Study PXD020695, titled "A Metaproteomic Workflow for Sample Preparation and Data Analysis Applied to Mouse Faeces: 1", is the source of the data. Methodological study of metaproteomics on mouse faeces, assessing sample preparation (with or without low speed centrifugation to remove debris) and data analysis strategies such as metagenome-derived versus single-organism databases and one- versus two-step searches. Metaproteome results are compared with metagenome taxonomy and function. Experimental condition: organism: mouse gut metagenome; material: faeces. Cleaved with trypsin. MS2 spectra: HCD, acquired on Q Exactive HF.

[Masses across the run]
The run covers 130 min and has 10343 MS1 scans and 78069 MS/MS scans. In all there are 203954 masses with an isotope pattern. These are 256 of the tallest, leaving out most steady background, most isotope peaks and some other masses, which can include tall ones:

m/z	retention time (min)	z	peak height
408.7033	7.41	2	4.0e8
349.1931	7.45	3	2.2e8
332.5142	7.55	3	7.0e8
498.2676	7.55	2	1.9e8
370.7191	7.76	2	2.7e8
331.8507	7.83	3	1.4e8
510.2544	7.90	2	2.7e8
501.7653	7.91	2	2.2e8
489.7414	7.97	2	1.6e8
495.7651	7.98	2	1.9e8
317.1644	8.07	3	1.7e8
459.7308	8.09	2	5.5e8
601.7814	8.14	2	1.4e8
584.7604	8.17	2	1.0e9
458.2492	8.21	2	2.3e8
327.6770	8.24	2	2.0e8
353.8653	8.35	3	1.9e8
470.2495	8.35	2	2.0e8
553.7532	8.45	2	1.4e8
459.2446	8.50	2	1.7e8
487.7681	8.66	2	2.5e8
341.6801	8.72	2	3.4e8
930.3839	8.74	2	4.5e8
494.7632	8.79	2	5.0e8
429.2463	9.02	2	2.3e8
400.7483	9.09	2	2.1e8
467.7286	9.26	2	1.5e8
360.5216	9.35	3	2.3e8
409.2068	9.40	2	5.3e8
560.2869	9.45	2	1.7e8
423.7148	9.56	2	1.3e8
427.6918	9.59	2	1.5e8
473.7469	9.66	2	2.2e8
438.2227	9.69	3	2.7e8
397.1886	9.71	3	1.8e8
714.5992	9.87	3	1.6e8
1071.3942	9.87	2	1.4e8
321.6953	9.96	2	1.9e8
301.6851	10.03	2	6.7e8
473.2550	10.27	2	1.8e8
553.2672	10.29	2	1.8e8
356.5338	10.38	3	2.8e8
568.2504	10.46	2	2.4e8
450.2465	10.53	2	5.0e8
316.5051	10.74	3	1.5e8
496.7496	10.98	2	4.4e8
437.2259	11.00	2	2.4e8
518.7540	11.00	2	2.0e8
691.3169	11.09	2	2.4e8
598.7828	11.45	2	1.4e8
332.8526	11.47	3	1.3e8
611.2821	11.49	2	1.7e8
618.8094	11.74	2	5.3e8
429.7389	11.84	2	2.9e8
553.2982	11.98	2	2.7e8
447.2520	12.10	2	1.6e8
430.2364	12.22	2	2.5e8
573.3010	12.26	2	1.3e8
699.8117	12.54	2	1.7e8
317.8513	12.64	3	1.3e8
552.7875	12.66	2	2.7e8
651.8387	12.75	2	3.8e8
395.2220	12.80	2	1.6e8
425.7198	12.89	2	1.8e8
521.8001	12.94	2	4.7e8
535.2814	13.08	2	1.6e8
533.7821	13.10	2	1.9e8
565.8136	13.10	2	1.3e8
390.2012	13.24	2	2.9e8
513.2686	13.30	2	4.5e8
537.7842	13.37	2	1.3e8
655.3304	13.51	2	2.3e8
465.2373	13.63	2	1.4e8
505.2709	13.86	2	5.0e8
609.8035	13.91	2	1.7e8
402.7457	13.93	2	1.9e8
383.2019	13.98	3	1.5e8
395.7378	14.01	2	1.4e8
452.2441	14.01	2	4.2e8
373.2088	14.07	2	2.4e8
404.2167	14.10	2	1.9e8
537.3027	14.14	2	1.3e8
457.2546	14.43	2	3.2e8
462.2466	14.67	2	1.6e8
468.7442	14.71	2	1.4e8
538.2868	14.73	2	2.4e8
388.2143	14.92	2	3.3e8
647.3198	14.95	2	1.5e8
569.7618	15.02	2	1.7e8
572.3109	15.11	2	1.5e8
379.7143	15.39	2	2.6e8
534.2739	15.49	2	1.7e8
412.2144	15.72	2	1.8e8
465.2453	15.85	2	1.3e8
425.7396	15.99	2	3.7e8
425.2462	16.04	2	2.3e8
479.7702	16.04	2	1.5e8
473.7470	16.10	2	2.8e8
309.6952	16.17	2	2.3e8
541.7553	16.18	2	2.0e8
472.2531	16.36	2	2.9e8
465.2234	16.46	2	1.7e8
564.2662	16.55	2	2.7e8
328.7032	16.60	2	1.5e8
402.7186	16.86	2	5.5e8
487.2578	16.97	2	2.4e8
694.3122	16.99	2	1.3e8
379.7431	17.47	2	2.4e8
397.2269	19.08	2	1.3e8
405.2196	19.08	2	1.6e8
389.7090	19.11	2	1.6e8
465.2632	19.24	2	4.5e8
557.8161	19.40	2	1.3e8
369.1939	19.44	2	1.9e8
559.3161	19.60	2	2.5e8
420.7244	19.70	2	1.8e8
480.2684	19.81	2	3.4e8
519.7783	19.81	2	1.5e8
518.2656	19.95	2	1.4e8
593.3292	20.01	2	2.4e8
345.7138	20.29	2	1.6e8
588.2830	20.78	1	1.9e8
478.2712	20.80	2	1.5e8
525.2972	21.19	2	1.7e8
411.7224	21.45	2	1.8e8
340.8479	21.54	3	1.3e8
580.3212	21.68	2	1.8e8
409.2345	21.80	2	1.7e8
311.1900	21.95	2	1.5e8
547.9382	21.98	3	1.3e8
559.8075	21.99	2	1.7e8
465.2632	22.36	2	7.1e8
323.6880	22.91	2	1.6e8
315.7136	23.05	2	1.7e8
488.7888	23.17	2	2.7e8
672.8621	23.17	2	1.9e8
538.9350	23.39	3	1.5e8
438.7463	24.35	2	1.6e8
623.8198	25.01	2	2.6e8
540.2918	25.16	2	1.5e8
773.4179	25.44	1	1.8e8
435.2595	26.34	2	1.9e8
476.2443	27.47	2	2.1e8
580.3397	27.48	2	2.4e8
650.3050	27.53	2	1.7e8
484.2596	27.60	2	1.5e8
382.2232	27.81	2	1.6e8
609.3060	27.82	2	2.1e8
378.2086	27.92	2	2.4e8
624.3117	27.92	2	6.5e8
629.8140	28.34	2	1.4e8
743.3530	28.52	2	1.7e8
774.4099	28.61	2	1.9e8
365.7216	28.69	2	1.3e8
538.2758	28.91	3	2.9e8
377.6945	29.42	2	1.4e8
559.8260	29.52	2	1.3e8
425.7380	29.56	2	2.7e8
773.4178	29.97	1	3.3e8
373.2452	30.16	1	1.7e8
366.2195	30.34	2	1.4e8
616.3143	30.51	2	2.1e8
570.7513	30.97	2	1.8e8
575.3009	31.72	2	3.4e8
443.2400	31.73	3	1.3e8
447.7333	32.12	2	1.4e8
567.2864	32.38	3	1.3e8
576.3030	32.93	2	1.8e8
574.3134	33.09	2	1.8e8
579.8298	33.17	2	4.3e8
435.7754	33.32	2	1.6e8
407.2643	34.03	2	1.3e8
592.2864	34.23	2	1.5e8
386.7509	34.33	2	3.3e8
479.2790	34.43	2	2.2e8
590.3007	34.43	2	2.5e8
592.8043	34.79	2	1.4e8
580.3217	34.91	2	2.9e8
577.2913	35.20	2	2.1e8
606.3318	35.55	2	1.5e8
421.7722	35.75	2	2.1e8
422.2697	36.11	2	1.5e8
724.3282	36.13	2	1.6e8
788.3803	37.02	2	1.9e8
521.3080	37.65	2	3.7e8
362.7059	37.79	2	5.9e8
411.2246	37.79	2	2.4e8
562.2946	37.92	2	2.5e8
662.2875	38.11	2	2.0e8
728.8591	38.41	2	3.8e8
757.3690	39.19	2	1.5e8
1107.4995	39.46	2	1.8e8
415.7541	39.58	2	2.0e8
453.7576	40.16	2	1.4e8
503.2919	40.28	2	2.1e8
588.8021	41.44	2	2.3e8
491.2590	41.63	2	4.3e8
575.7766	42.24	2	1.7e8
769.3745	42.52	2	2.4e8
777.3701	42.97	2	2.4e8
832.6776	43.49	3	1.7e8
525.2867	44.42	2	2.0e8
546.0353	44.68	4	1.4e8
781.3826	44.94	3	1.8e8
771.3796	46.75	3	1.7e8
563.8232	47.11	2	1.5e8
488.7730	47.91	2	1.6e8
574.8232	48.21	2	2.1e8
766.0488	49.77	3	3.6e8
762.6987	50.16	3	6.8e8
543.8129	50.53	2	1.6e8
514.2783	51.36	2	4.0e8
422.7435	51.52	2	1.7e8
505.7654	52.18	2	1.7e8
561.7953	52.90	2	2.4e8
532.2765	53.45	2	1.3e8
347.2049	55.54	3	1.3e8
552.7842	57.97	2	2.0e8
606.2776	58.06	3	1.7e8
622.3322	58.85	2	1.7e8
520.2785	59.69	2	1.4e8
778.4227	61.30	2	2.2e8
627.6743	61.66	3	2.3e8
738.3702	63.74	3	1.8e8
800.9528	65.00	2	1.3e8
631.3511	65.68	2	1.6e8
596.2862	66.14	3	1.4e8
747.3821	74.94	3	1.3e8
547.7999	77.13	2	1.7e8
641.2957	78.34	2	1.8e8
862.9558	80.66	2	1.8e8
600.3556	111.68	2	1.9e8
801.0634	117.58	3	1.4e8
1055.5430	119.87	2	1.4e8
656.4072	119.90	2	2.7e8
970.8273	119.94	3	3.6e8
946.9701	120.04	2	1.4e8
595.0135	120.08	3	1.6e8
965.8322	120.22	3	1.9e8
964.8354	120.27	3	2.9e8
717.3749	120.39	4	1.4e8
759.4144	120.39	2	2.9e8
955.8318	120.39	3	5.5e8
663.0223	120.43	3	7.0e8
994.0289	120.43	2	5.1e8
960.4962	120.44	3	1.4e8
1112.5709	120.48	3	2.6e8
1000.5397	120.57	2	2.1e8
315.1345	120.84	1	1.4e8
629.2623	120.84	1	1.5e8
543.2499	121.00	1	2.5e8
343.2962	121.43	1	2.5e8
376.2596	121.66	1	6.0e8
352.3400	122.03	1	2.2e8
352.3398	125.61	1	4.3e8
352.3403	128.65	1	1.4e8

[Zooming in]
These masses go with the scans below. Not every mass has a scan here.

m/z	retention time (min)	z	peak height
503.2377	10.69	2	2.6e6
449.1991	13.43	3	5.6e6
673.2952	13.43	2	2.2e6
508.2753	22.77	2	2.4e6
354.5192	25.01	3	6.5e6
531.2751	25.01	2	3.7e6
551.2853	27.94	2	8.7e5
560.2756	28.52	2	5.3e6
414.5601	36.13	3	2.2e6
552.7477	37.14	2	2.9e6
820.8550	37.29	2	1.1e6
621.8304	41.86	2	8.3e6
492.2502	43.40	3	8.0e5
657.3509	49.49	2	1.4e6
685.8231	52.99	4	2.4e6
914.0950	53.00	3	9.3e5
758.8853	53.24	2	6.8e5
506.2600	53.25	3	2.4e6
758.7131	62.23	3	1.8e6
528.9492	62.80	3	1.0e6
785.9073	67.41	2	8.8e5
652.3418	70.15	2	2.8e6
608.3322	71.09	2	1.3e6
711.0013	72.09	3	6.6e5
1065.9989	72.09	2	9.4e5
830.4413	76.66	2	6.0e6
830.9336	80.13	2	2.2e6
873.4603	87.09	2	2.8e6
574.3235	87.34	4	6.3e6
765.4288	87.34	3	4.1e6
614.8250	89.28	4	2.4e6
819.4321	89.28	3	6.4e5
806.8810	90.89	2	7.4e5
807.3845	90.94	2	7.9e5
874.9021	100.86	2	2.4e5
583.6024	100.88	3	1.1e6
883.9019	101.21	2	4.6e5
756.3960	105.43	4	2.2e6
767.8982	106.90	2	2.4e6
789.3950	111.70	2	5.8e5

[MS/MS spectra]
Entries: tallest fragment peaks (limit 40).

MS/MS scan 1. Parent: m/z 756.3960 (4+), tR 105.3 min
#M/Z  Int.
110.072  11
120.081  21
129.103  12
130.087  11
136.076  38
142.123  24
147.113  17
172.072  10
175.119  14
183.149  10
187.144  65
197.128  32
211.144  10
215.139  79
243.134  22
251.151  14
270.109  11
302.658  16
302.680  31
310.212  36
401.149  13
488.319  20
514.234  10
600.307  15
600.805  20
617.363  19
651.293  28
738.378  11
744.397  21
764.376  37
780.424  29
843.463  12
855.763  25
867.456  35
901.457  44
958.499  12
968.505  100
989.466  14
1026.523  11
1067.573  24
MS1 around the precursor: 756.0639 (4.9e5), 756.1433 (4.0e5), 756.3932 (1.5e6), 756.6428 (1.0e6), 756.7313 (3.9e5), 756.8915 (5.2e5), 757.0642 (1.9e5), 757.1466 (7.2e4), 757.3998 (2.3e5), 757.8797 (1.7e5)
Ion assignments: y1 147.113; y8 989.466; y12^2 738.378; y16^2 901.457; y18^2 1026.523; y23^3 855.763; b2 215.139; y1-H2O 129.103; y1-NH3 130.087; b2-H2O 197.128; b3-H2O 310.212; a2 187.144; internal PGD 270.109; internal PGDM 401.149; internal PGDMI 514.234; internal PGDMIH 651.293; imm H 110.072; imm Y 136.076
Best match: ITLEPGDMIHIPAGTPLYIVNRDENDK picked at isotope +1
Estimated confidence: 0.90
Alternatives: none found

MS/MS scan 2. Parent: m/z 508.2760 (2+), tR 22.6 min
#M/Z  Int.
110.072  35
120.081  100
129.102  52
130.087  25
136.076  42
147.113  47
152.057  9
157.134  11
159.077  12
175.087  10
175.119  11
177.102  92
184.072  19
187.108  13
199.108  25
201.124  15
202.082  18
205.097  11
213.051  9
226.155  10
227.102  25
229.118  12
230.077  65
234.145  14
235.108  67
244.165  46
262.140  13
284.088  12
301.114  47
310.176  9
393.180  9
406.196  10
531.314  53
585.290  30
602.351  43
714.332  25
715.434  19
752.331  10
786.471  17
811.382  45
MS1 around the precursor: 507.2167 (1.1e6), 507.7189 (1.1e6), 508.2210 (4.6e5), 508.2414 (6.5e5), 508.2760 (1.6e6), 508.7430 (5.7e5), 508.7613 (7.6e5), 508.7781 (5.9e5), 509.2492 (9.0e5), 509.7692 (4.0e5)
Ion assignments: y1 147.113; y2 234.145; y5 531.314; y6 602.351; y7 715.434; y8 786.471; b2 230.077; b3 301.114; y1-H2O 129.102; y1-NH3 130.087; b2-NH3 213.051; b3-NH3 284.088; a2 202.082
Best match: NDALAPSISK
Estimated confidence: 0.99
Alternatives: none found

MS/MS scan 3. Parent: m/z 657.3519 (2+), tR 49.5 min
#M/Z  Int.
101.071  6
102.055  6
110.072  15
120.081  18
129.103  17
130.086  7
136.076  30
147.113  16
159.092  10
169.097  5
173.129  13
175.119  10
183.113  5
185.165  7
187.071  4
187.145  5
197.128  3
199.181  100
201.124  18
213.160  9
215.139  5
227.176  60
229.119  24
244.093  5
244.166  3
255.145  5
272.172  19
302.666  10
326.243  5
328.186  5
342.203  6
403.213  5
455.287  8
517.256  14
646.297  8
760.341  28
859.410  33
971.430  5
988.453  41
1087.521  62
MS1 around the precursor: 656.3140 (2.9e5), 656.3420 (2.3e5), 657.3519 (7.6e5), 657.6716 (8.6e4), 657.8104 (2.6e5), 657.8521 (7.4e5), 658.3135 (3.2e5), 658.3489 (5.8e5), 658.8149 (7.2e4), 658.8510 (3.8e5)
Ion assignments: y1 175.119; y2 272.172; y3 403.213; y4 517.256; y5 646.297; y6 760.341; y7 859.410; y8 988.453; y9 1087.521; b2 227.176; b3 326.243; b4 455.287; y2-NH3 255.145; y8-NH3 971.430; a2 199.181; internal IV-CO 185.165; internal VE-CO 201.124; internal IV 213.160; internal VE 229.119; internal NE 244.093; internal VEV 328.186; internal IVE 342.203; imm E 102.055
Best match: IIVEVNENMPR
Estimated confidence: 0.99
Alternatives: none found

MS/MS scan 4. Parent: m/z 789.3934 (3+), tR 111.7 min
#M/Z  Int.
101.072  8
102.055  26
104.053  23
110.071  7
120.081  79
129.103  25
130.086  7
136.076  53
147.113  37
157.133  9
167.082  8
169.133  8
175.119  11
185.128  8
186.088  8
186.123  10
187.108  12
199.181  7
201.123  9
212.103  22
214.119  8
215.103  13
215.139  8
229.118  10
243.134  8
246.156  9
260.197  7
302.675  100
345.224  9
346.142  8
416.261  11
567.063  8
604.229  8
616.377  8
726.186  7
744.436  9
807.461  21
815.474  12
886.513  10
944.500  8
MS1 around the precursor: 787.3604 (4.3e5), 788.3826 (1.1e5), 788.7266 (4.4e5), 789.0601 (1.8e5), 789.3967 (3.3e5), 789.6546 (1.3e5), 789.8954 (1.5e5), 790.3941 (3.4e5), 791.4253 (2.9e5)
Ion assignments: y1 175.119; y2 246.156; y3 345.224; y4 416.261; y6 616.377; y7 744.436; y8 815.474; y9 886.513; b2 243.134; b5 604.229; a2 215.139; imm Q 101.072; imm E 102.055; imm M 104.053; imm F 120.081
Best match: IEDMDLVEANEAFAAQSIAVAR picked at isotope +3
Estimated confidence: 0.75
Alternatives: IEDMDLVEAN[Deamidated]EAFAAQSIAVAR picked at isotope +2 (prob. 0.10)
The 1 Da shift has two readings: isotope or deamidation.

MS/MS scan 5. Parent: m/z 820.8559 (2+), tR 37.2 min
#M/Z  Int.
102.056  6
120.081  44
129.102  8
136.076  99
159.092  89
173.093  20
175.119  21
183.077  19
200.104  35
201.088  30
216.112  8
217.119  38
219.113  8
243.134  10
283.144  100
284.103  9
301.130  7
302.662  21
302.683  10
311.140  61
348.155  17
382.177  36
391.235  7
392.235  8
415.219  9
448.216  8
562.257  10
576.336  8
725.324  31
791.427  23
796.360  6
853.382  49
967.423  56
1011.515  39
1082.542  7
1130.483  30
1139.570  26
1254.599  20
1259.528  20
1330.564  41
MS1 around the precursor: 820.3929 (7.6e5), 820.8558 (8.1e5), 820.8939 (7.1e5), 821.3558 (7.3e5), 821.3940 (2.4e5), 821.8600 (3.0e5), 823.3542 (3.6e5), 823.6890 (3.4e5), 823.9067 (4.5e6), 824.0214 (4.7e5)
Ion assignments: y1 175.119; y4 448.216; y5 562.257; y6 725.324; y7 796.360; y8 853.382; y9 967.423; y10 1130.483; y11 1259.528; y12 1330.564; b2 311.140; b3 382.177; a2 283.144; internal AE-CO 173.093; internal AE-H2O 183.077; internal AE 201.088; internal FA 219.113; internal FAE 348.155; imm E 102.056; imm F 120.081; imm Y 136.076
Best match: YFAEYNGAYNGSER
Estimated confidence: 0.99
Alternatives: none found

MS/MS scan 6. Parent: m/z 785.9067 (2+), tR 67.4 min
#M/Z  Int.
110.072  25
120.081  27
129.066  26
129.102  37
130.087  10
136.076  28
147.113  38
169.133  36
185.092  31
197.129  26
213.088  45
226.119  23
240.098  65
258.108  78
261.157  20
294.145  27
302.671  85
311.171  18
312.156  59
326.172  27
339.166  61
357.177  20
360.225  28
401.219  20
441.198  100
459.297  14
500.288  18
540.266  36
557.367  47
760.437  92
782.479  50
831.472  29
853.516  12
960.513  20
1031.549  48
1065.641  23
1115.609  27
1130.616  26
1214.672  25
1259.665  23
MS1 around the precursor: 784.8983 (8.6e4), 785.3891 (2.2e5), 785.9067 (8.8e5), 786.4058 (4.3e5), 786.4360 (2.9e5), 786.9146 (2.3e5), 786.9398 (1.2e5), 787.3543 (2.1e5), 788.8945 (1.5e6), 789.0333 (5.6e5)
Ion assignments: y1 147.113; y2 261.157; y3 360.225; y4 459.297; y7 760.437; y8 831.472; y9 960.513; y10 1031.549; y11 1130.616; y12 1259.665; b2 213.088; b3 312.156; b4 441.198; b5 540.266; y1-H2O 129.102; y1-NH3 130.087; b3-H2O 294.145; a2 185.092; internal PV-CO 169.133; internal PV 197.129; internal APG 226.119; internal PVE 326.172; internal PGFV 401.219; internal PGFVV 500.288; imm F 120.081
Best match: DPVEVAEAPGFVVNK
Estimated confidence: 0.90
Alternatives: none found

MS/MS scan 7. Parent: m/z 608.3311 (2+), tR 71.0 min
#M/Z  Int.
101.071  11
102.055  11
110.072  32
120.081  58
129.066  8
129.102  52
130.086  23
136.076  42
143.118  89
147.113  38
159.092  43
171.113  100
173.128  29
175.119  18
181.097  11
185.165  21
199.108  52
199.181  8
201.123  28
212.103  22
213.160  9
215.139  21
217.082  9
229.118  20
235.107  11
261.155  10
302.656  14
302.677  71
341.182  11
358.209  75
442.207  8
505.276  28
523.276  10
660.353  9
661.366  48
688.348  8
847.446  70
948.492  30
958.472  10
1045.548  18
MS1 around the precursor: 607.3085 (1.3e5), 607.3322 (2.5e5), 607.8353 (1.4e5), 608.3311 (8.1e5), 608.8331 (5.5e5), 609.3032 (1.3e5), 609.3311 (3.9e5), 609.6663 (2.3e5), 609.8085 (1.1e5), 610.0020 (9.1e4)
Ion assignments: y1 147.113; y2 261.155; y3 358.209; y4 505.276; y5^2 302.677; y6 661.366; y7 847.446; y8 948.492; y9 1045.548; y9^2 523.276; b2 171.113; y1-H2O 129.102; y1-NH3 130.086; y3-NH3 341.182; a2 143.118; internal PT-H2O 181.097; internal PT 199.108; internal PN 212.103; internal PTWG 442.207; internal PTWGVF 688.348; imm F 120.081; imm W 159.092
Best match: AVPTWGVFPNK
Estimated confidence: 0.99
Alternatives: none found

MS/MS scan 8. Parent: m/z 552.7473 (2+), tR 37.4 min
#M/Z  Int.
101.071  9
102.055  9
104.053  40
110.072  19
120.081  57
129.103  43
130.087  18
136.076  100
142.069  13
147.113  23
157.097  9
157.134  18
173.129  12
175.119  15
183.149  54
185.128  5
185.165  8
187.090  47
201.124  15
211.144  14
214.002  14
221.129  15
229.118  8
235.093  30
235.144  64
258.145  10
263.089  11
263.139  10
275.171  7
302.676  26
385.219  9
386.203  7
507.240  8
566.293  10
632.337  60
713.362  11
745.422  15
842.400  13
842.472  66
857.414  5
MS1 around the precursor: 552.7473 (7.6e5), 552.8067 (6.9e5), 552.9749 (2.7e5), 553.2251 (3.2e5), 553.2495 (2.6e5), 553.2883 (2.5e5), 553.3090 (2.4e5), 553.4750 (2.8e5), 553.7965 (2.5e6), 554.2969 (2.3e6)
Ion assignments: y1 147.113; y2 275.171; y4 566.293; y5 713.362; y6 842.400; b2 263.089; y1-H2O 129.103; y1-NH3 130.087; y2-NH3 258.145; y3-H2O 385.219; y3-NH3 386.203; a2 235.093; imm Q 101.071; imm E 102.055; imm M 104.053; imm F 120.081; imm Y 136.076
Best match: MMEFYQQK
Estimated confidence: 0.99
Alternatives: none found

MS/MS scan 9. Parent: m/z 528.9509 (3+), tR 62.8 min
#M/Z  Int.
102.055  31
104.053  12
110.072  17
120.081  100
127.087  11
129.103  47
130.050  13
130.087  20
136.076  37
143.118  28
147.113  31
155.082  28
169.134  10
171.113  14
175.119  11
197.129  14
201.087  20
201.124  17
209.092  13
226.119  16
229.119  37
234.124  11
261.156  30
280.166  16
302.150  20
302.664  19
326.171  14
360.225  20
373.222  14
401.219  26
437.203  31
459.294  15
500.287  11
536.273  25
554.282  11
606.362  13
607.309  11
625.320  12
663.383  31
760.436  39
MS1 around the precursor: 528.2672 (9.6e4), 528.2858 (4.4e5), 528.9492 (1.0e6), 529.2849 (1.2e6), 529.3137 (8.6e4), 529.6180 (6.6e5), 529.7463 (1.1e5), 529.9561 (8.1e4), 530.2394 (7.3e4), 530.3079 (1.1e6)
Ion assignments: none
Best match: unidentified

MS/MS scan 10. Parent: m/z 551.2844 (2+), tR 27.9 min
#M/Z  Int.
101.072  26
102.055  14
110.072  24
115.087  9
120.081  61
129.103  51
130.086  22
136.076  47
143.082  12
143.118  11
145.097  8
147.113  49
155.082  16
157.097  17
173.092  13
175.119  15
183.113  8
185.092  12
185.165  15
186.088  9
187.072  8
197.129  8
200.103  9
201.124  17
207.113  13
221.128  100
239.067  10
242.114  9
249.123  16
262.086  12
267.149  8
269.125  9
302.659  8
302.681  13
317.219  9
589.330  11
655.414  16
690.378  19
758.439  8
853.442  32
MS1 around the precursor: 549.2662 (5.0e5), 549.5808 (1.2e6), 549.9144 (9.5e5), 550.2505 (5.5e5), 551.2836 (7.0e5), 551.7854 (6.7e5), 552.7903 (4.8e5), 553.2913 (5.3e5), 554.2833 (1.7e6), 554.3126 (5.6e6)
Ion assignments: y1 147.113; y3 317.219; y6 589.330; y7 690.378; y8 853.442; b2 249.123; y1-H2O 129.103; y1-NH3 130.086; a2 221.128; internal NA 186.088; imm F 120.081; imm Y 136.076
Best match: TFYTSNAGLK
Estimated confidence: 0.90
Alternatives: none found

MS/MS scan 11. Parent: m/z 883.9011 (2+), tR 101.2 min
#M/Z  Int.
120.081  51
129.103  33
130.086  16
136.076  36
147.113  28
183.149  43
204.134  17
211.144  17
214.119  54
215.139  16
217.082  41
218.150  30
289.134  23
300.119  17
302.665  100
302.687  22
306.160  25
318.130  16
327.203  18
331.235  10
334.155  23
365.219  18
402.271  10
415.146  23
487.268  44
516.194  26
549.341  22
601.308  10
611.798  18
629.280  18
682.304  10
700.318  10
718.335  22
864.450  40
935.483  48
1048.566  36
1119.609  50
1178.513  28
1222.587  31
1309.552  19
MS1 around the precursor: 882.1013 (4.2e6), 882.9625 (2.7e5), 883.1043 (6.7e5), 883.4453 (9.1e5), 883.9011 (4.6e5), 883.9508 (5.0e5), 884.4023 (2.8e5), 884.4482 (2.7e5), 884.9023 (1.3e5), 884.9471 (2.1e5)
Ion assignments: y1 147.113; y2 204.134; y4 487.268; y5 601.308; y10 1178.513; y11 1309.552; b3 214.119; b4 327.203; y1-H2O 129.103; y1-NH3 130.086; imm F 120.081
Best match: GGVIMMGEDFENPWGK
Estimated confidence: 0.98
Alternatives: none found

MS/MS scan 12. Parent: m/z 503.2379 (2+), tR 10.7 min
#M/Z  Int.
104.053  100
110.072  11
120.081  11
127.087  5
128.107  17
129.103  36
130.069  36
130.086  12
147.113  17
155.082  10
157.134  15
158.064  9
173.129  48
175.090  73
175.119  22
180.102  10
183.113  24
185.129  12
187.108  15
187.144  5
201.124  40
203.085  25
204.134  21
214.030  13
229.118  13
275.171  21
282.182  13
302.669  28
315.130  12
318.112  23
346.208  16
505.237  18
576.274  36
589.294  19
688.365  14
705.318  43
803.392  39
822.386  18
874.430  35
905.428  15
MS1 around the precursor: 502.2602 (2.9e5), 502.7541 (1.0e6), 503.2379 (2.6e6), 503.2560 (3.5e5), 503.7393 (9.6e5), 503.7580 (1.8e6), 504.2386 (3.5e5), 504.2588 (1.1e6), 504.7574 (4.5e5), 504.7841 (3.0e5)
Ion assignments: y1 147.113; y2 204.134; y3 275.171; y4 346.208; y6 589.294; y7 688.365; y8 803.392; y9 874.430; b2 203.085; b3 318.112; y1-H2O 129.103; y1-NH3 130.086; y2-NH3 187.108; a2 175.090; internal NEA 315.130; imm M 104.053
Best match: MADVNEAAGK
Estimated confidence: 0.99
Alternatives: none found

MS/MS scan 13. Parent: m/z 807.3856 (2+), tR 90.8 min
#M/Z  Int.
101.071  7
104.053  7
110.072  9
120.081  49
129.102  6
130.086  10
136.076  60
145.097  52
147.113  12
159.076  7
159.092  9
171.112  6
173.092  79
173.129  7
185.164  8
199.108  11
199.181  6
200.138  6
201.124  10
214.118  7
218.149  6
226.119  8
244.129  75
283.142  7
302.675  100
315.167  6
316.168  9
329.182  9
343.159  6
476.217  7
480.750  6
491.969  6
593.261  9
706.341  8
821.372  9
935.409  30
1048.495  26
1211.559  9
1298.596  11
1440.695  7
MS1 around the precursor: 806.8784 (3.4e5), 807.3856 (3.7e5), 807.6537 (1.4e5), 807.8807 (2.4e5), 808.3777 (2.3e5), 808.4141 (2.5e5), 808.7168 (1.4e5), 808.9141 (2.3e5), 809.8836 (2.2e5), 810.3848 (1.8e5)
Ion assignments: y1 147.113; y2 218.149; y5 593.261; y6 706.341; y7 821.372; y8 935.409; y9 1048.495; y10 1211.559; b2 173.092; b3 244.129; y1-H2O 129.102; y1-NH3 130.086; y2-H2O 200.138; y2-NH3 201.124; y3-H2O 329.182; b3-H2O 226.119; a2 145.097; internal AS 159.076; internal IND 343.159; imm M 104.053; imm Y 136.076
Best match: TAASAYINDIMDEAK picked at isotope +1
Estimated confidence: 0.85
Alternatives: TAAASYINDIMDEAK picked at isotope +1 (prob. 0.15)
The order of two neighbouring residues is in doubt.

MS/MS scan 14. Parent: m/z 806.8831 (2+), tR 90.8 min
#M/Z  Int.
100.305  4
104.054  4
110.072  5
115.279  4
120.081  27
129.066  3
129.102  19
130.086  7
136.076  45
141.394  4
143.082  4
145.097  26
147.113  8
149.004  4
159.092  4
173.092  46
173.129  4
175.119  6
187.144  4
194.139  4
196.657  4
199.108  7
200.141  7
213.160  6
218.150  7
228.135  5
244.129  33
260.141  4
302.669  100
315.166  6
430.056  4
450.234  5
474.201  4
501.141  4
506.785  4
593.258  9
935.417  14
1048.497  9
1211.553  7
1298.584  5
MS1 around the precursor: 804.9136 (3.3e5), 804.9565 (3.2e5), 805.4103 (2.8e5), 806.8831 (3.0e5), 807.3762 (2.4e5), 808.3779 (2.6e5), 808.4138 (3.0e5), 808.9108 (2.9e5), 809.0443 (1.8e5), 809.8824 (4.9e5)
Ion assignments: y1 147.113; y2 218.150; y5 593.258; y8 935.417; y9 1048.497; y10 1211.553; b2 173.092; b3 244.129; y1-H2O 129.102; y1-NH3 130.086; y2-H2O 200.141; a2 145.097; internal AA 143.082; internal IN 228.135; internal NDIM 474.201; imm M 104.054; imm Y 136.076
Best match: TAASAYINDIMDEAK
Estimated confidence: 0.85
Alternatives: TAAASYINDIMDEAK (prob. 0.10)
The order of two neighbouring residues is in doubt.

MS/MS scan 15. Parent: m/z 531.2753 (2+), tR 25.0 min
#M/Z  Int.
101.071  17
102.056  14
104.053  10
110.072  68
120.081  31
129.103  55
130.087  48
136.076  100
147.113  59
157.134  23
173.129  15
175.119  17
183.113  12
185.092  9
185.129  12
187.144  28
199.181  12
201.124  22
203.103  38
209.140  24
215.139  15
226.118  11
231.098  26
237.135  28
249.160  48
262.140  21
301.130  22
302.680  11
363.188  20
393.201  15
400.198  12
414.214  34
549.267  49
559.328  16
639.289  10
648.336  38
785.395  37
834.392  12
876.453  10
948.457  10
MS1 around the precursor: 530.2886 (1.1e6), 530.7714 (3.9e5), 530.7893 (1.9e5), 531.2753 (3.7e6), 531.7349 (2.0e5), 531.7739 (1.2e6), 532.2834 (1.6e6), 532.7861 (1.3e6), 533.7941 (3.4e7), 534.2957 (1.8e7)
Ion assignments: y1 147.113; y2 262.140; y3 363.188; y4 549.267; y5 648.336; y6 785.395; y6^2 393.201; y7 948.457; b3 414.214; y1-H2O 129.103; y1-NH3 130.087; a2 249.160; internal HV-CO 209.140; internal HV 237.135; internal YH 301.130; internal YHV 400.198; imm H 110.072; imm Y 136.076
Best match: IYHVWTDK
Estimated confidence: 0.99
Alternatives: none found

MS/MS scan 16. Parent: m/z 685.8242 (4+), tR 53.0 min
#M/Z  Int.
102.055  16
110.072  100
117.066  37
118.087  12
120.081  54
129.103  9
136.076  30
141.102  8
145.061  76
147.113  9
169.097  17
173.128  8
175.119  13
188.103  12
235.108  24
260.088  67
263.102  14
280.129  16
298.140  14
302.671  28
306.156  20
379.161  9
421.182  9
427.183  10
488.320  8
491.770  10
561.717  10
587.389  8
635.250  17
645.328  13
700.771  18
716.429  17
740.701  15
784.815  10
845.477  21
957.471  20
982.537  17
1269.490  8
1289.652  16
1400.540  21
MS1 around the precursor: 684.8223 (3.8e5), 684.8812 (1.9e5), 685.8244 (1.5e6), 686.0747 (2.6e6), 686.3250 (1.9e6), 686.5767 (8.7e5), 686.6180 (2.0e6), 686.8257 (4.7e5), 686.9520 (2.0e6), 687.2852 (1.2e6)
Ion assignments: y1 175.119; y4 488.320; y5 587.389; y6 716.429; y7 845.477; y8 982.537; y8^2 491.770; y11 1289.652; y11^2 645.328; y17^2 957.471; b2 145.061; b3 260.088; a2 117.066; internal PA-CO 141.102; internal PA 169.097; internal DF-CO 235.108; internal DF 263.102; internal PAH 306.156; internal DPAH 421.182; imm E 102.055; imm H 110.072; imm F 120.081; imm Y 136.076
Best match: SGDFDPAHPENNAVSGYHEEVIVTR
Estimated confidence: 0.90
Alternatives: none found

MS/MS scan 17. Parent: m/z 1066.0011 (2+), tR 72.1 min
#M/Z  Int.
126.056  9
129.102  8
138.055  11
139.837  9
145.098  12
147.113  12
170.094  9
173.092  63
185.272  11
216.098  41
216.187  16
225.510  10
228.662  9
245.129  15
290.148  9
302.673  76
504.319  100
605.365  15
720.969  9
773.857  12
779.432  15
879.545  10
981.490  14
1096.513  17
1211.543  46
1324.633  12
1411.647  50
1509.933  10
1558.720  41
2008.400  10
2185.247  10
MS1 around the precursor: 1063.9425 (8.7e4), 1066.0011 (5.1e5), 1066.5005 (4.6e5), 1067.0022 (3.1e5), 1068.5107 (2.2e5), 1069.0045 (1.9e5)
Ion assignments: y1 147.113; y4 504.319; y5 605.365; y7 779.432; y9 981.490; y10 1096.513; y11 1211.543; y12 1324.633; y13 1411.647; y14 1558.720; b2 173.092; y1-H2O 129.102; a2 145.098; internal SQ 216.098; internal PF 245.129
Best match: TASQGQFSIDDSDSSTPFIK
Estimated confidence: 0.99
Alternatives: none found

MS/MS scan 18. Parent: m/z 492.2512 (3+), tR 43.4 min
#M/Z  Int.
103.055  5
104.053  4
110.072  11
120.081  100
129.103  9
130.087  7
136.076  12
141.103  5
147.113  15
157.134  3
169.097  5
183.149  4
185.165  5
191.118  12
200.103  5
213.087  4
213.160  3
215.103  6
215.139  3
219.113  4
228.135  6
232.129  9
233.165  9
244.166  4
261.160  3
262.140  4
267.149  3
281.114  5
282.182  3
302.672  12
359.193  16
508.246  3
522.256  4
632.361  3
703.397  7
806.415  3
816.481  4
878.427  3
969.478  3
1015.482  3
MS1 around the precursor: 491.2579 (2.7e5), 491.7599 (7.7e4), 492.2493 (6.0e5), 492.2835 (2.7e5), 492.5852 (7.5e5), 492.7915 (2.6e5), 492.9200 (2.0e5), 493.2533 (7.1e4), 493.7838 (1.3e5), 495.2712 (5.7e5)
Ion assignments: y1 147.113; y2 262.140; y3 359.193; y4 522.256; y8 878.427; y9 1015.482; y9^2 508.246; b2 219.113; y1-H2O 129.103; y1-NH3 130.087; a2 191.118; internal AQ 200.103; internal PD 213.087; imm H 110.072; imm F 120.081; imm Y 136.076
Best match: FAQLHADGIYPDK
Estimated confidence: 0.99
Alternatives: none found

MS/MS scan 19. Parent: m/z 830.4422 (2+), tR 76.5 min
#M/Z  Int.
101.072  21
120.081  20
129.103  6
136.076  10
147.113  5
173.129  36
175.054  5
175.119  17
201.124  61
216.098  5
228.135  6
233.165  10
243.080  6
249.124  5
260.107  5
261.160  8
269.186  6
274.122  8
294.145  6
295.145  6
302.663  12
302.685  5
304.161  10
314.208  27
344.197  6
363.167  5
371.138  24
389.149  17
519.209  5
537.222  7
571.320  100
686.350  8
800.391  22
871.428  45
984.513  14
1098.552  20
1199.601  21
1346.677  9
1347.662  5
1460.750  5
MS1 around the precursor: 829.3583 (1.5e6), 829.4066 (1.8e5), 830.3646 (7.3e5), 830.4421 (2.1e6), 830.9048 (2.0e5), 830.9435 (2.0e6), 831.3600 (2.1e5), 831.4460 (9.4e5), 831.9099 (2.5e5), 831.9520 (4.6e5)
Ion assignments: y1 175.119; y2 304.161; y5 571.320; y6 686.350; y7 800.391; y8 871.428; y9 984.513; y10 1098.552; y11 1199.601; y12 1346.677; b2 201.124; b3 314.208; a2 173.129; internal TN 216.098; internal NL 228.135; internal LF-CO 233.165; internal FT 249.124; internal LF 261.160; internal FTN 363.167; imm F 120.081
Best match: TVLFTNLANDPAVER
Estimated confidence: 0.99
Alternatives: none found

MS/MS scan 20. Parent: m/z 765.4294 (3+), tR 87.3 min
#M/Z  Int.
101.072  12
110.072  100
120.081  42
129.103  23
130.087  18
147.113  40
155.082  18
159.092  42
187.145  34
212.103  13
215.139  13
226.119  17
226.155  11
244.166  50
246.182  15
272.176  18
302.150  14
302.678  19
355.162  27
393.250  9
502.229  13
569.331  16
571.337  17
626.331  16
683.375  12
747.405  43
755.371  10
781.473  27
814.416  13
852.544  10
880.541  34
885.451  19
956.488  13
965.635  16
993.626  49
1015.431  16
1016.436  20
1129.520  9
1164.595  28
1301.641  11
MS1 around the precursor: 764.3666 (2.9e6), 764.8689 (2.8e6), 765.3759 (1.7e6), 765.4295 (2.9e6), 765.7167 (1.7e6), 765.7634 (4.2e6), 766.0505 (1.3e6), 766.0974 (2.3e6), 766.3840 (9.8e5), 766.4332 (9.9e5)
Ion assignments: y1 147.113; y2 246.182; y3 393.250; y6 747.405; y11 1164.595; y12 1301.641; b5 571.337; b7 781.473; b8 880.541; b9 993.626; y1-H2O 129.103; y1-NH3 130.087; a8 852.544; a9 965.635; internal PG 155.082; internal PQ 226.119; internal PGF 302.150; internal PQE 355.162; internal PQEF 502.229; imm Q 101.072; imm H 110.072; imm F 120.081
Best match: RLPGFPIVLHGSSSVPQEFVK
Estimated confidence: 0.90
Alternatives: none found

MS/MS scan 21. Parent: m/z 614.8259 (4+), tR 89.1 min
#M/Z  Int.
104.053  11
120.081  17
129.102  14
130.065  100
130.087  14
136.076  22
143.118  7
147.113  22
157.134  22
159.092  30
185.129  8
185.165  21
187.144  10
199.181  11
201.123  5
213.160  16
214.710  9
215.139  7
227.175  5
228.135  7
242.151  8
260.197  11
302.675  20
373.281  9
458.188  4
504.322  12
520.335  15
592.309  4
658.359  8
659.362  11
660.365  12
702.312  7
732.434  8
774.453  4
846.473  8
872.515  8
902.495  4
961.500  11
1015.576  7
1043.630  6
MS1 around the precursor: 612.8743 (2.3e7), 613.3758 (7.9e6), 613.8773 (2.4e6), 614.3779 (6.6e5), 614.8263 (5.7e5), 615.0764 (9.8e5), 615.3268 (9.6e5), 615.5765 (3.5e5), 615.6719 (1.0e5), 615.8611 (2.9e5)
Ion assignments: y1 147.113; y2 260.197; y3 373.281; y3^2 187.144; y4 504.322; y6 732.434; y7 846.473; y8 961.500; b2 227.175; b4 520.335; y1-H2O 129.102; y1-NH3 130.087; a2 199.181; internal LDND 458.188; imm M 104.053; imm Y 136.076; imm W 159.092
Best match: IIRHPNYNSWTLDNDIMLIK
Estimated confidence: 0.90
Alternatives: none found

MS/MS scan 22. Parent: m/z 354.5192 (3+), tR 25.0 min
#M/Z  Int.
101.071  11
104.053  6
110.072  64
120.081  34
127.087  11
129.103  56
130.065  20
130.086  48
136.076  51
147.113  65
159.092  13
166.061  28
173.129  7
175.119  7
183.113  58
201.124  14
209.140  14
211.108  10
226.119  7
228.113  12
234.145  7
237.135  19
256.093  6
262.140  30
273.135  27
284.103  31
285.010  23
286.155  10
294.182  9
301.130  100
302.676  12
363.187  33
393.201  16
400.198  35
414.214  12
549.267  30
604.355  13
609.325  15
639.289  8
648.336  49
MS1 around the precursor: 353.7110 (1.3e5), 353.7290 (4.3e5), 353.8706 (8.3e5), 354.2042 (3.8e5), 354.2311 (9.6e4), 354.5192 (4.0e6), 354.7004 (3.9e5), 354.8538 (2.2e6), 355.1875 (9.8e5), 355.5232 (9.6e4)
Same neutral mass as scan 15, in a different charge state and at about the same time. Recurring here: that scan's b3, y1, y2, y3, y4, y5 and y6^2.
Ion assignments: y1 147.113; y2 262.140; y3 363.187; y4 549.267; y5 648.336; y6^2 393.201; b3 414.214; y1-H2O 129.103; y1-NH3 130.086; internal HV-CO 209.140; internal HV 237.135; internal YH-CO 273.135; internal VW 286.155; internal YH 301.130; internal YHV 400.198; imm H 110.072; imm Y 136.076; imm W 159.092
Best match: IYHVWTDK
Estimated confidence: 0.99
Alternatives: none found

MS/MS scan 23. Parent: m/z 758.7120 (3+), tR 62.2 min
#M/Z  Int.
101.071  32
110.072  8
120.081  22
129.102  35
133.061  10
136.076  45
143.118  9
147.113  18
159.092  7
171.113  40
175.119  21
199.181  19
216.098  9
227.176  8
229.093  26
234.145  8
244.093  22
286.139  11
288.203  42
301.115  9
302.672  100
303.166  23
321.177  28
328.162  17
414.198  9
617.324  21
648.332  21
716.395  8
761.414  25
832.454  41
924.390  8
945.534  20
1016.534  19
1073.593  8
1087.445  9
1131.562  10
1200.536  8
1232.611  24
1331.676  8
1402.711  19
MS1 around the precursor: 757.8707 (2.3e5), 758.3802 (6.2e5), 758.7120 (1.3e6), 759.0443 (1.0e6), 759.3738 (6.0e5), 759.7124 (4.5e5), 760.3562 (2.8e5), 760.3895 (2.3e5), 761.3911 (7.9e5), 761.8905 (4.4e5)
Ion assignments: y1 175.119; y2 288.203; y5 617.324; y6 716.395; y9 1016.534; y10 1131.562; y11 1232.611; y12 1331.676; y13 1402.711; b2 171.113; b3 286.139; b4 414.198; a2 143.118; internal GDQ 301.115; internal NNV 328.162; imm Q 101.071
Best match: LGDQMNNVAVTDGDKVEAEIR
Estimated confidence: 0.99
Alternatives: none found

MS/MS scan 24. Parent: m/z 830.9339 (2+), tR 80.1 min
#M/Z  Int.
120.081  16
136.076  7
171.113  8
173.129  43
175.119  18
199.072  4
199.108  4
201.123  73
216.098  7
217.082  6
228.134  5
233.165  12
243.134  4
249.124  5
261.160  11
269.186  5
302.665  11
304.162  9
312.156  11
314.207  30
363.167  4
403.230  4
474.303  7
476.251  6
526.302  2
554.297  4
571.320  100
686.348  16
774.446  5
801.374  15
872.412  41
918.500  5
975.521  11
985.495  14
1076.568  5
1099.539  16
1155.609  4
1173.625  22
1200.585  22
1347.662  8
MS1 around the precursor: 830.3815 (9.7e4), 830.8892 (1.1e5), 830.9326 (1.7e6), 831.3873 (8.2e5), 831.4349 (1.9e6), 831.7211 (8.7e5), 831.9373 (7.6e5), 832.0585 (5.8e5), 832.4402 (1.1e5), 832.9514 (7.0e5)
Compared with scan 19, the neutral mass is about 0.98 Da heavier. The peaks in common include scan 19's b2, b3, y1, y2, y5 and y6. Moved by the same mass: that scan's y7 to 801.374, y8 to 872.412, y9 to 985.495, y10 to 1099.539, y11 to 1200.585.
Ion assignments: y1 175.119; y2 304.162; y3 403.230; y5 571.320; y6 686.348; y7 801.374; y8 872.412; y9 985.495; y10 1099.539; y11 1200.585; y12 1347.662; b2 201.123; b3 314.207; b9 975.521; y5-NH3 554.297; a2 173.129; internal AV 171.113; internal TN 216.098; internal NL 228.134; internal LF-CO 233.165; internal FT 249.124; internal LF 261.160; internal FTN 363.167; internal LFTN 476.251; imm F 120.081
Best match: TVLFTNLAN[Deamidated]DPAVER
Estimated confidence: 0.99
Alternatives: none found

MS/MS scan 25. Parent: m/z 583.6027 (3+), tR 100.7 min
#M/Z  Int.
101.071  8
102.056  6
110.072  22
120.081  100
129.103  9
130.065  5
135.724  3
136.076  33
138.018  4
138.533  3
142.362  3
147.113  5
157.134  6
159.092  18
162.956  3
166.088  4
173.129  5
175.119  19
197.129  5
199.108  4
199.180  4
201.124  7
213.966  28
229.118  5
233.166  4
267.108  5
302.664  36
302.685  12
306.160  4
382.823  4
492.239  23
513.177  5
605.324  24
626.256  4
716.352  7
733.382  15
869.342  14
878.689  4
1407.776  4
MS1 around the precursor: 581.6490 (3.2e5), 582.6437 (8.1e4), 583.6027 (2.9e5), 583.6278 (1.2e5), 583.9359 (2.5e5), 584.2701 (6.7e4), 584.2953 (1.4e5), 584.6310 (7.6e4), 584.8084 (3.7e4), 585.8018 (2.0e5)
Ion assignments: y1 175.119; y2 306.160; y3 492.239; y4 605.324; y5 733.382; b4 513.177; b5 626.256; b7 869.342; y5-NH3 716.352; internal EH 267.108; imm Q 101.071; imm E 102.056; imm H 110.072; imm F 120.081; imm W 159.092
Best match: DMEHLNEFQIWMR
Estimated confidence: 0.99
Alternatives: none found

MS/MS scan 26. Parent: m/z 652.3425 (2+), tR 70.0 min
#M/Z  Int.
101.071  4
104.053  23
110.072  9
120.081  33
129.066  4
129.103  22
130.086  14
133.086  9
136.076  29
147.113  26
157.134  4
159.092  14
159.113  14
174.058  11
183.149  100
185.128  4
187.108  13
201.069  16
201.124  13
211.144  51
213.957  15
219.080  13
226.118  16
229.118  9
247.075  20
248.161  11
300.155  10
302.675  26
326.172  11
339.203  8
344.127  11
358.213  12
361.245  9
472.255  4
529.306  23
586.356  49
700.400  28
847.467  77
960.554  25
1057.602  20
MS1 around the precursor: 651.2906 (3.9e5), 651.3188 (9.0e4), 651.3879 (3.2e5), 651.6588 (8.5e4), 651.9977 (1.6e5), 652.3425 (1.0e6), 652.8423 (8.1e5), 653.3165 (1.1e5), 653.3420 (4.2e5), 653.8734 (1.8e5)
Ion assignments: y1 147.113; y2 248.161; y3 361.245; y5 586.356; y6 700.400; y7 847.467; y8 960.554; y9 1057.602; y9^2 529.306; b2 247.075; b3 344.127; y1-H2O 129.103; y1-NH3 130.086; a2 219.080; internal PL-CO 183.149; internal PL 211.144; internal PQ 226.118; internal DPL 326.172; internal PQL 339.203; internal PLF 358.213; internal PLFN 472.255; imm Q 101.071; imm M 104.053; imm F 120.081
Best match: MDPLFNPQLTK
Estimated confidence: 0.99
Alternatives: none found

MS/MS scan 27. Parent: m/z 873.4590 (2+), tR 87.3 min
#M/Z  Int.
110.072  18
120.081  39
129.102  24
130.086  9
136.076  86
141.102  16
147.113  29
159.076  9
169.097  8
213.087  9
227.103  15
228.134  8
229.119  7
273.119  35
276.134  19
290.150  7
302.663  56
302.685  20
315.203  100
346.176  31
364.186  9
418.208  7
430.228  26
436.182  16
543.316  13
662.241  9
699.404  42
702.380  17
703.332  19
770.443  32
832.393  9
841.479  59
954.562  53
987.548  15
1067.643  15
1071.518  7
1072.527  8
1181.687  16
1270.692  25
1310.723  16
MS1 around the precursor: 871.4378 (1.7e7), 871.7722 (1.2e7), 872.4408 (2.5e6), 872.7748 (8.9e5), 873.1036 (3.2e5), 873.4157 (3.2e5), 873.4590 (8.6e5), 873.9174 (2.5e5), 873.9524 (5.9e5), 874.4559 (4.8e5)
Ion assignments: y1 147.113; y3 315.203; y4 430.228; y5 543.316; y7 699.404; y8 770.443; y9 841.479; y10 954.562; y11 1067.643; y12 1181.687; y13 1310.723; b2 159.076; b3 273.119; b4 436.182; y1-H2O 129.102; y1-NH3 130.086; b6-NH3 662.241; internal PA-CO 141.102; internal PA 169.097; internal DP 213.087; internal NL 228.134; internal ID 229.119; imm Y 136.076
Best match: TGNYENLLAAGVIDPAK
Estimated confidence: 0.99
Alternatives: none found

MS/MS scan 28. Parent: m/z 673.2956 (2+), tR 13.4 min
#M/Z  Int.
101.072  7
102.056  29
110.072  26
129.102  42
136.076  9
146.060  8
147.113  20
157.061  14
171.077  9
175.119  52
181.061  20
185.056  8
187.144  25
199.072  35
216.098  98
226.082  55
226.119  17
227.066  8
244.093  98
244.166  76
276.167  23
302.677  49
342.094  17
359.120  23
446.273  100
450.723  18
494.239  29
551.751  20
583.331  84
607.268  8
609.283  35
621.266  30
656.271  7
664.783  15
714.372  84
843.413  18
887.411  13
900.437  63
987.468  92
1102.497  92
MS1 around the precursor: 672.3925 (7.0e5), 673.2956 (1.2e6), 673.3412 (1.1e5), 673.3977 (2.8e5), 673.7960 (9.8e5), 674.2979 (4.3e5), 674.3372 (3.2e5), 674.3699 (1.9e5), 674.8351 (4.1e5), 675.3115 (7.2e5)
Ion assignments: y1 175.119; y2 276.167; y4 446.273; y5 583.331; y6 714.372; y7 843.413; y8 900.437; y8^2 450.723; y9 987.468; y9^2 494.239; y10 1102.497; y10^2 551.751; b2 244.093; b3 359.120; y11-H2O^2 607.268; b2-H2O 226.082; b2-NH3 227.066; b3-NH3 342.094; a2 216.098; precursor-NH3^2 664.783; imm E 102.056; imm H 110.072
Best match: NEDSGEMHGLTR
Estimated confidence: 0.99
Alternatives: none found

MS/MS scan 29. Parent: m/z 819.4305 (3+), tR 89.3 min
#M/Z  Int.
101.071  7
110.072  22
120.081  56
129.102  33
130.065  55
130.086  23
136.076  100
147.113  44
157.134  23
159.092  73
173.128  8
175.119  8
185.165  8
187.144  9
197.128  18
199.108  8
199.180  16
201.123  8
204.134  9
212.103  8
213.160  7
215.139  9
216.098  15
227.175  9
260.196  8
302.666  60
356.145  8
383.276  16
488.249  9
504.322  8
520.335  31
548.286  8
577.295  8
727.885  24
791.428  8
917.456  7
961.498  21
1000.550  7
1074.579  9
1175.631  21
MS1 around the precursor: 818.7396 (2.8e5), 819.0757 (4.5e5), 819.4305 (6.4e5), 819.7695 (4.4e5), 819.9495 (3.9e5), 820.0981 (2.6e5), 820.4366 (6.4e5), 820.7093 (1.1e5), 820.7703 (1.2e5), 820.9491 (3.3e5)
The same neutral mass as scan 21, at another charge and at about the same time. Shared peaks include scan 21's b2, b4, y1, y2, y3^2, y4 and y8.
Ion assignments: y1 147.113; y2 260.196; y3^2 187.144; y4 504.322; y8 961.498; y9 1074.579; y10 1175.631; b2 227.175; b3 383.276; b4 520.335; b9^2 548.286; y1-H2O 129.102; y1-NH3 130.086; a2 199.180; internal TL-H2O 197.128; internal PN 212.103; internal TL 215.139; internal SWTL 488.249; imm H 110.072; imm Y 136.076; imm W 159.092
Best match: IIRHPNYNSWTLDNDIMLIK
Estimated confidence: 0.99
Alternatives: none found

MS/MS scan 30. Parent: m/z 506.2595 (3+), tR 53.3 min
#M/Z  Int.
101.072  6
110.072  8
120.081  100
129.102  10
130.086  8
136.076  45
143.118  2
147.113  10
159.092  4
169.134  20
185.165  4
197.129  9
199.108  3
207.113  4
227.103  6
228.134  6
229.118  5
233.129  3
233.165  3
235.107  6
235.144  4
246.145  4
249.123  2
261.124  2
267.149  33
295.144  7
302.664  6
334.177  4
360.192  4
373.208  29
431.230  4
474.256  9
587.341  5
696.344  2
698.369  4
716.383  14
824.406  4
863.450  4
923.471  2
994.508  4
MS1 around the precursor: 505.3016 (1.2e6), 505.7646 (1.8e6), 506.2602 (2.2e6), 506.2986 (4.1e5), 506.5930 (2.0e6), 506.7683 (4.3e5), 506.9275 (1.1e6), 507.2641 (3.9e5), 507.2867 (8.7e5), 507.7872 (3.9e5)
Ion assignments: y1 147.113; y3 373.208; y5 696.344; y6 824.406; y7 923.471; y8 994.508; b2 261.124; b3 360.192; y1-H2O 129.102; y1-NH3 130.086; a2 233.129; internal VYA 334.177; internal PVYA 431.230; imm Q 101.072; imm H 110.072; imm Y 136.076; imm W 159.092
Best match: YPVYAVQWHPEK
Estimated confidence: 0.99
Alternatives: none found

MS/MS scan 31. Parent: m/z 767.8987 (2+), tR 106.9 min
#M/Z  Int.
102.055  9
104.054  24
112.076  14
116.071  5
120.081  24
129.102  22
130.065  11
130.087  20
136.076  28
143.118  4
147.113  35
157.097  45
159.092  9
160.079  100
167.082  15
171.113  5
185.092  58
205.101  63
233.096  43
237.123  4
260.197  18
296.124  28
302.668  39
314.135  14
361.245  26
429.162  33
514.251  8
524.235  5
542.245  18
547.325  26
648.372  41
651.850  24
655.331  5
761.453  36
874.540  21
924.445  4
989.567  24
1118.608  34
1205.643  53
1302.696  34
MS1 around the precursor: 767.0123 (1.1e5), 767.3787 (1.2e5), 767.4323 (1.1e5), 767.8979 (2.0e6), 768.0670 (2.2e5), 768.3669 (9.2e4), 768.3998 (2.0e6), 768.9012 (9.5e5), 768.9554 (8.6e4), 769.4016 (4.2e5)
Ion assignments: y1 147.113; y2 260.197; y3 361.245; y4 547.325; y5 648.372; y6 761.453; y7 874.540; y8 989.567; y9 1118.608; y10 1205.643; y11 1302.696; y11^2 651.850; b2 233.096; y1-H2O 129.102; y1-NH3 130.087; a2 205.101; internal PS-CO 157.097; internal PS-H2O 167.082; internal PS 185.092; internal PSE-H2O 296.124; internal PSE 314.135; internal PSED 429.162; internal PSEDL 542.245; internal PSEDLL 655.331; imm E 102.055; imm M 104.054; imm W 159.092
Best match: MTPSEDLLTWTLK
Estimated confidence: 0.99
Alternatives: none found

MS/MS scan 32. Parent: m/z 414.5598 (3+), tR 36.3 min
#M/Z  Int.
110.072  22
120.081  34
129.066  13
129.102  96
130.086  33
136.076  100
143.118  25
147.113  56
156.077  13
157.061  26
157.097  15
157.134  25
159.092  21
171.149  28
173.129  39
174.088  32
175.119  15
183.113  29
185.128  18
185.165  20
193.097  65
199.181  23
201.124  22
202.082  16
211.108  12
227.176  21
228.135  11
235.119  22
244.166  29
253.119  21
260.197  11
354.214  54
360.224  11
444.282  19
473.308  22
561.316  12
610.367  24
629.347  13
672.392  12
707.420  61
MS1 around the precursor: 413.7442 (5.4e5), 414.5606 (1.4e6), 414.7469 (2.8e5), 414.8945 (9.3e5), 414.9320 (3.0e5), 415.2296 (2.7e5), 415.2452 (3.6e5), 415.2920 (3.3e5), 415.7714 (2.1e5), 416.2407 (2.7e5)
Ion assignments: y1 147.113; y3 360.224; y4 473.308; y5 610.367; y6 707.420; y6^2 354.214; b2 202.082; y1-H2O 129.102; y1-NH3 130.086; a2 174.088; internal PHLNV 561.316; imm H 110.072; imm Y 136.076
Best match: NSIGYPHLNVK
Estimated confidence: 0.99
Alternatives: none found

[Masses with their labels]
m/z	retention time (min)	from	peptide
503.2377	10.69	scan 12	MADVNEAAGK
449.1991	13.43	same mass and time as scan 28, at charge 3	NEDSGEMHGLTR
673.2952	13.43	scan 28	NEDSGEMHGLTR
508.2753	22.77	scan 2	NDALAPSISK
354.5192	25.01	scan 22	IYHVWTDK
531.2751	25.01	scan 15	IYHVWTDK
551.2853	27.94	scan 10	TFYTSNAGLK
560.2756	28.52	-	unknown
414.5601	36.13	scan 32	NSIGYPHLNVK
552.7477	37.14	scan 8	MMEFYQQK
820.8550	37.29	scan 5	YFAEYNGAYNGSER
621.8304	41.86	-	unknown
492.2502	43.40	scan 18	FAQLHADGIYPDK
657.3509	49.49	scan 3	IIVEVNENMPR
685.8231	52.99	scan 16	SGDFDPAHPENNAVSGYHEEVIVTR
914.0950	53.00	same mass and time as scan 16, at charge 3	SGDFDPAHPENNAVSGYHEEVIVTR
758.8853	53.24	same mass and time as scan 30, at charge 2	YPVYAVQWHPEK
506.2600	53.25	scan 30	YPVYAVQWHPEK
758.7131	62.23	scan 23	LGDQMNNVAVTDGDKVEAEIR
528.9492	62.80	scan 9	unknown
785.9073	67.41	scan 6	DPVEVAEAPGFVVNK
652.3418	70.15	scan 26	MDPLFNPQLTK
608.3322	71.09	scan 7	AVPTWGVFPNK
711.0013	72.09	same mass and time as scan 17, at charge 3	TASQGQFSIDDSDSSTPFIK
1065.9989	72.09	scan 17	TASQGQFSIDDSDSSTPFIK
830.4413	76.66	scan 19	TVLFTNLANDPAVER
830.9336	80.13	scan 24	TVLFTNLAN[Deamidated]DPAVER
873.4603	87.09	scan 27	TGNYENLLAAGVIDPAK
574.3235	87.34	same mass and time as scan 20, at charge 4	RLPGFPIVLHGSSSVPQEFVK
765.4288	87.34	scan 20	RLPGFPIVLHGSSSVPQEFVK
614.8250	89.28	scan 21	IIRHPNYNSWTLDNDIMLIK
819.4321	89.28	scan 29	IIRHPNYNSWTLDNDIMLIK
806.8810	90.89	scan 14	TAASAYINDIMDEAK
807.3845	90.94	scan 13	TAASAYINDIMDEAK picked at isotope +1
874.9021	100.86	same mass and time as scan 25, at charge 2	DMEHLNEFQIWMR
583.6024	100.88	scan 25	DMEHLNEFQIWMR
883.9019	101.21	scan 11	GGVIMMGEDFENPWGK
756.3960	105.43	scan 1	ITLEPGDMIHIPAGTPLYIVNRDENDK picked at isotope +1
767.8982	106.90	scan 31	MTPSEDLLTWTLK
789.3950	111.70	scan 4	IEDMDLVEANEAFAAQSIAVAR picked at isotope +3 (uncertain)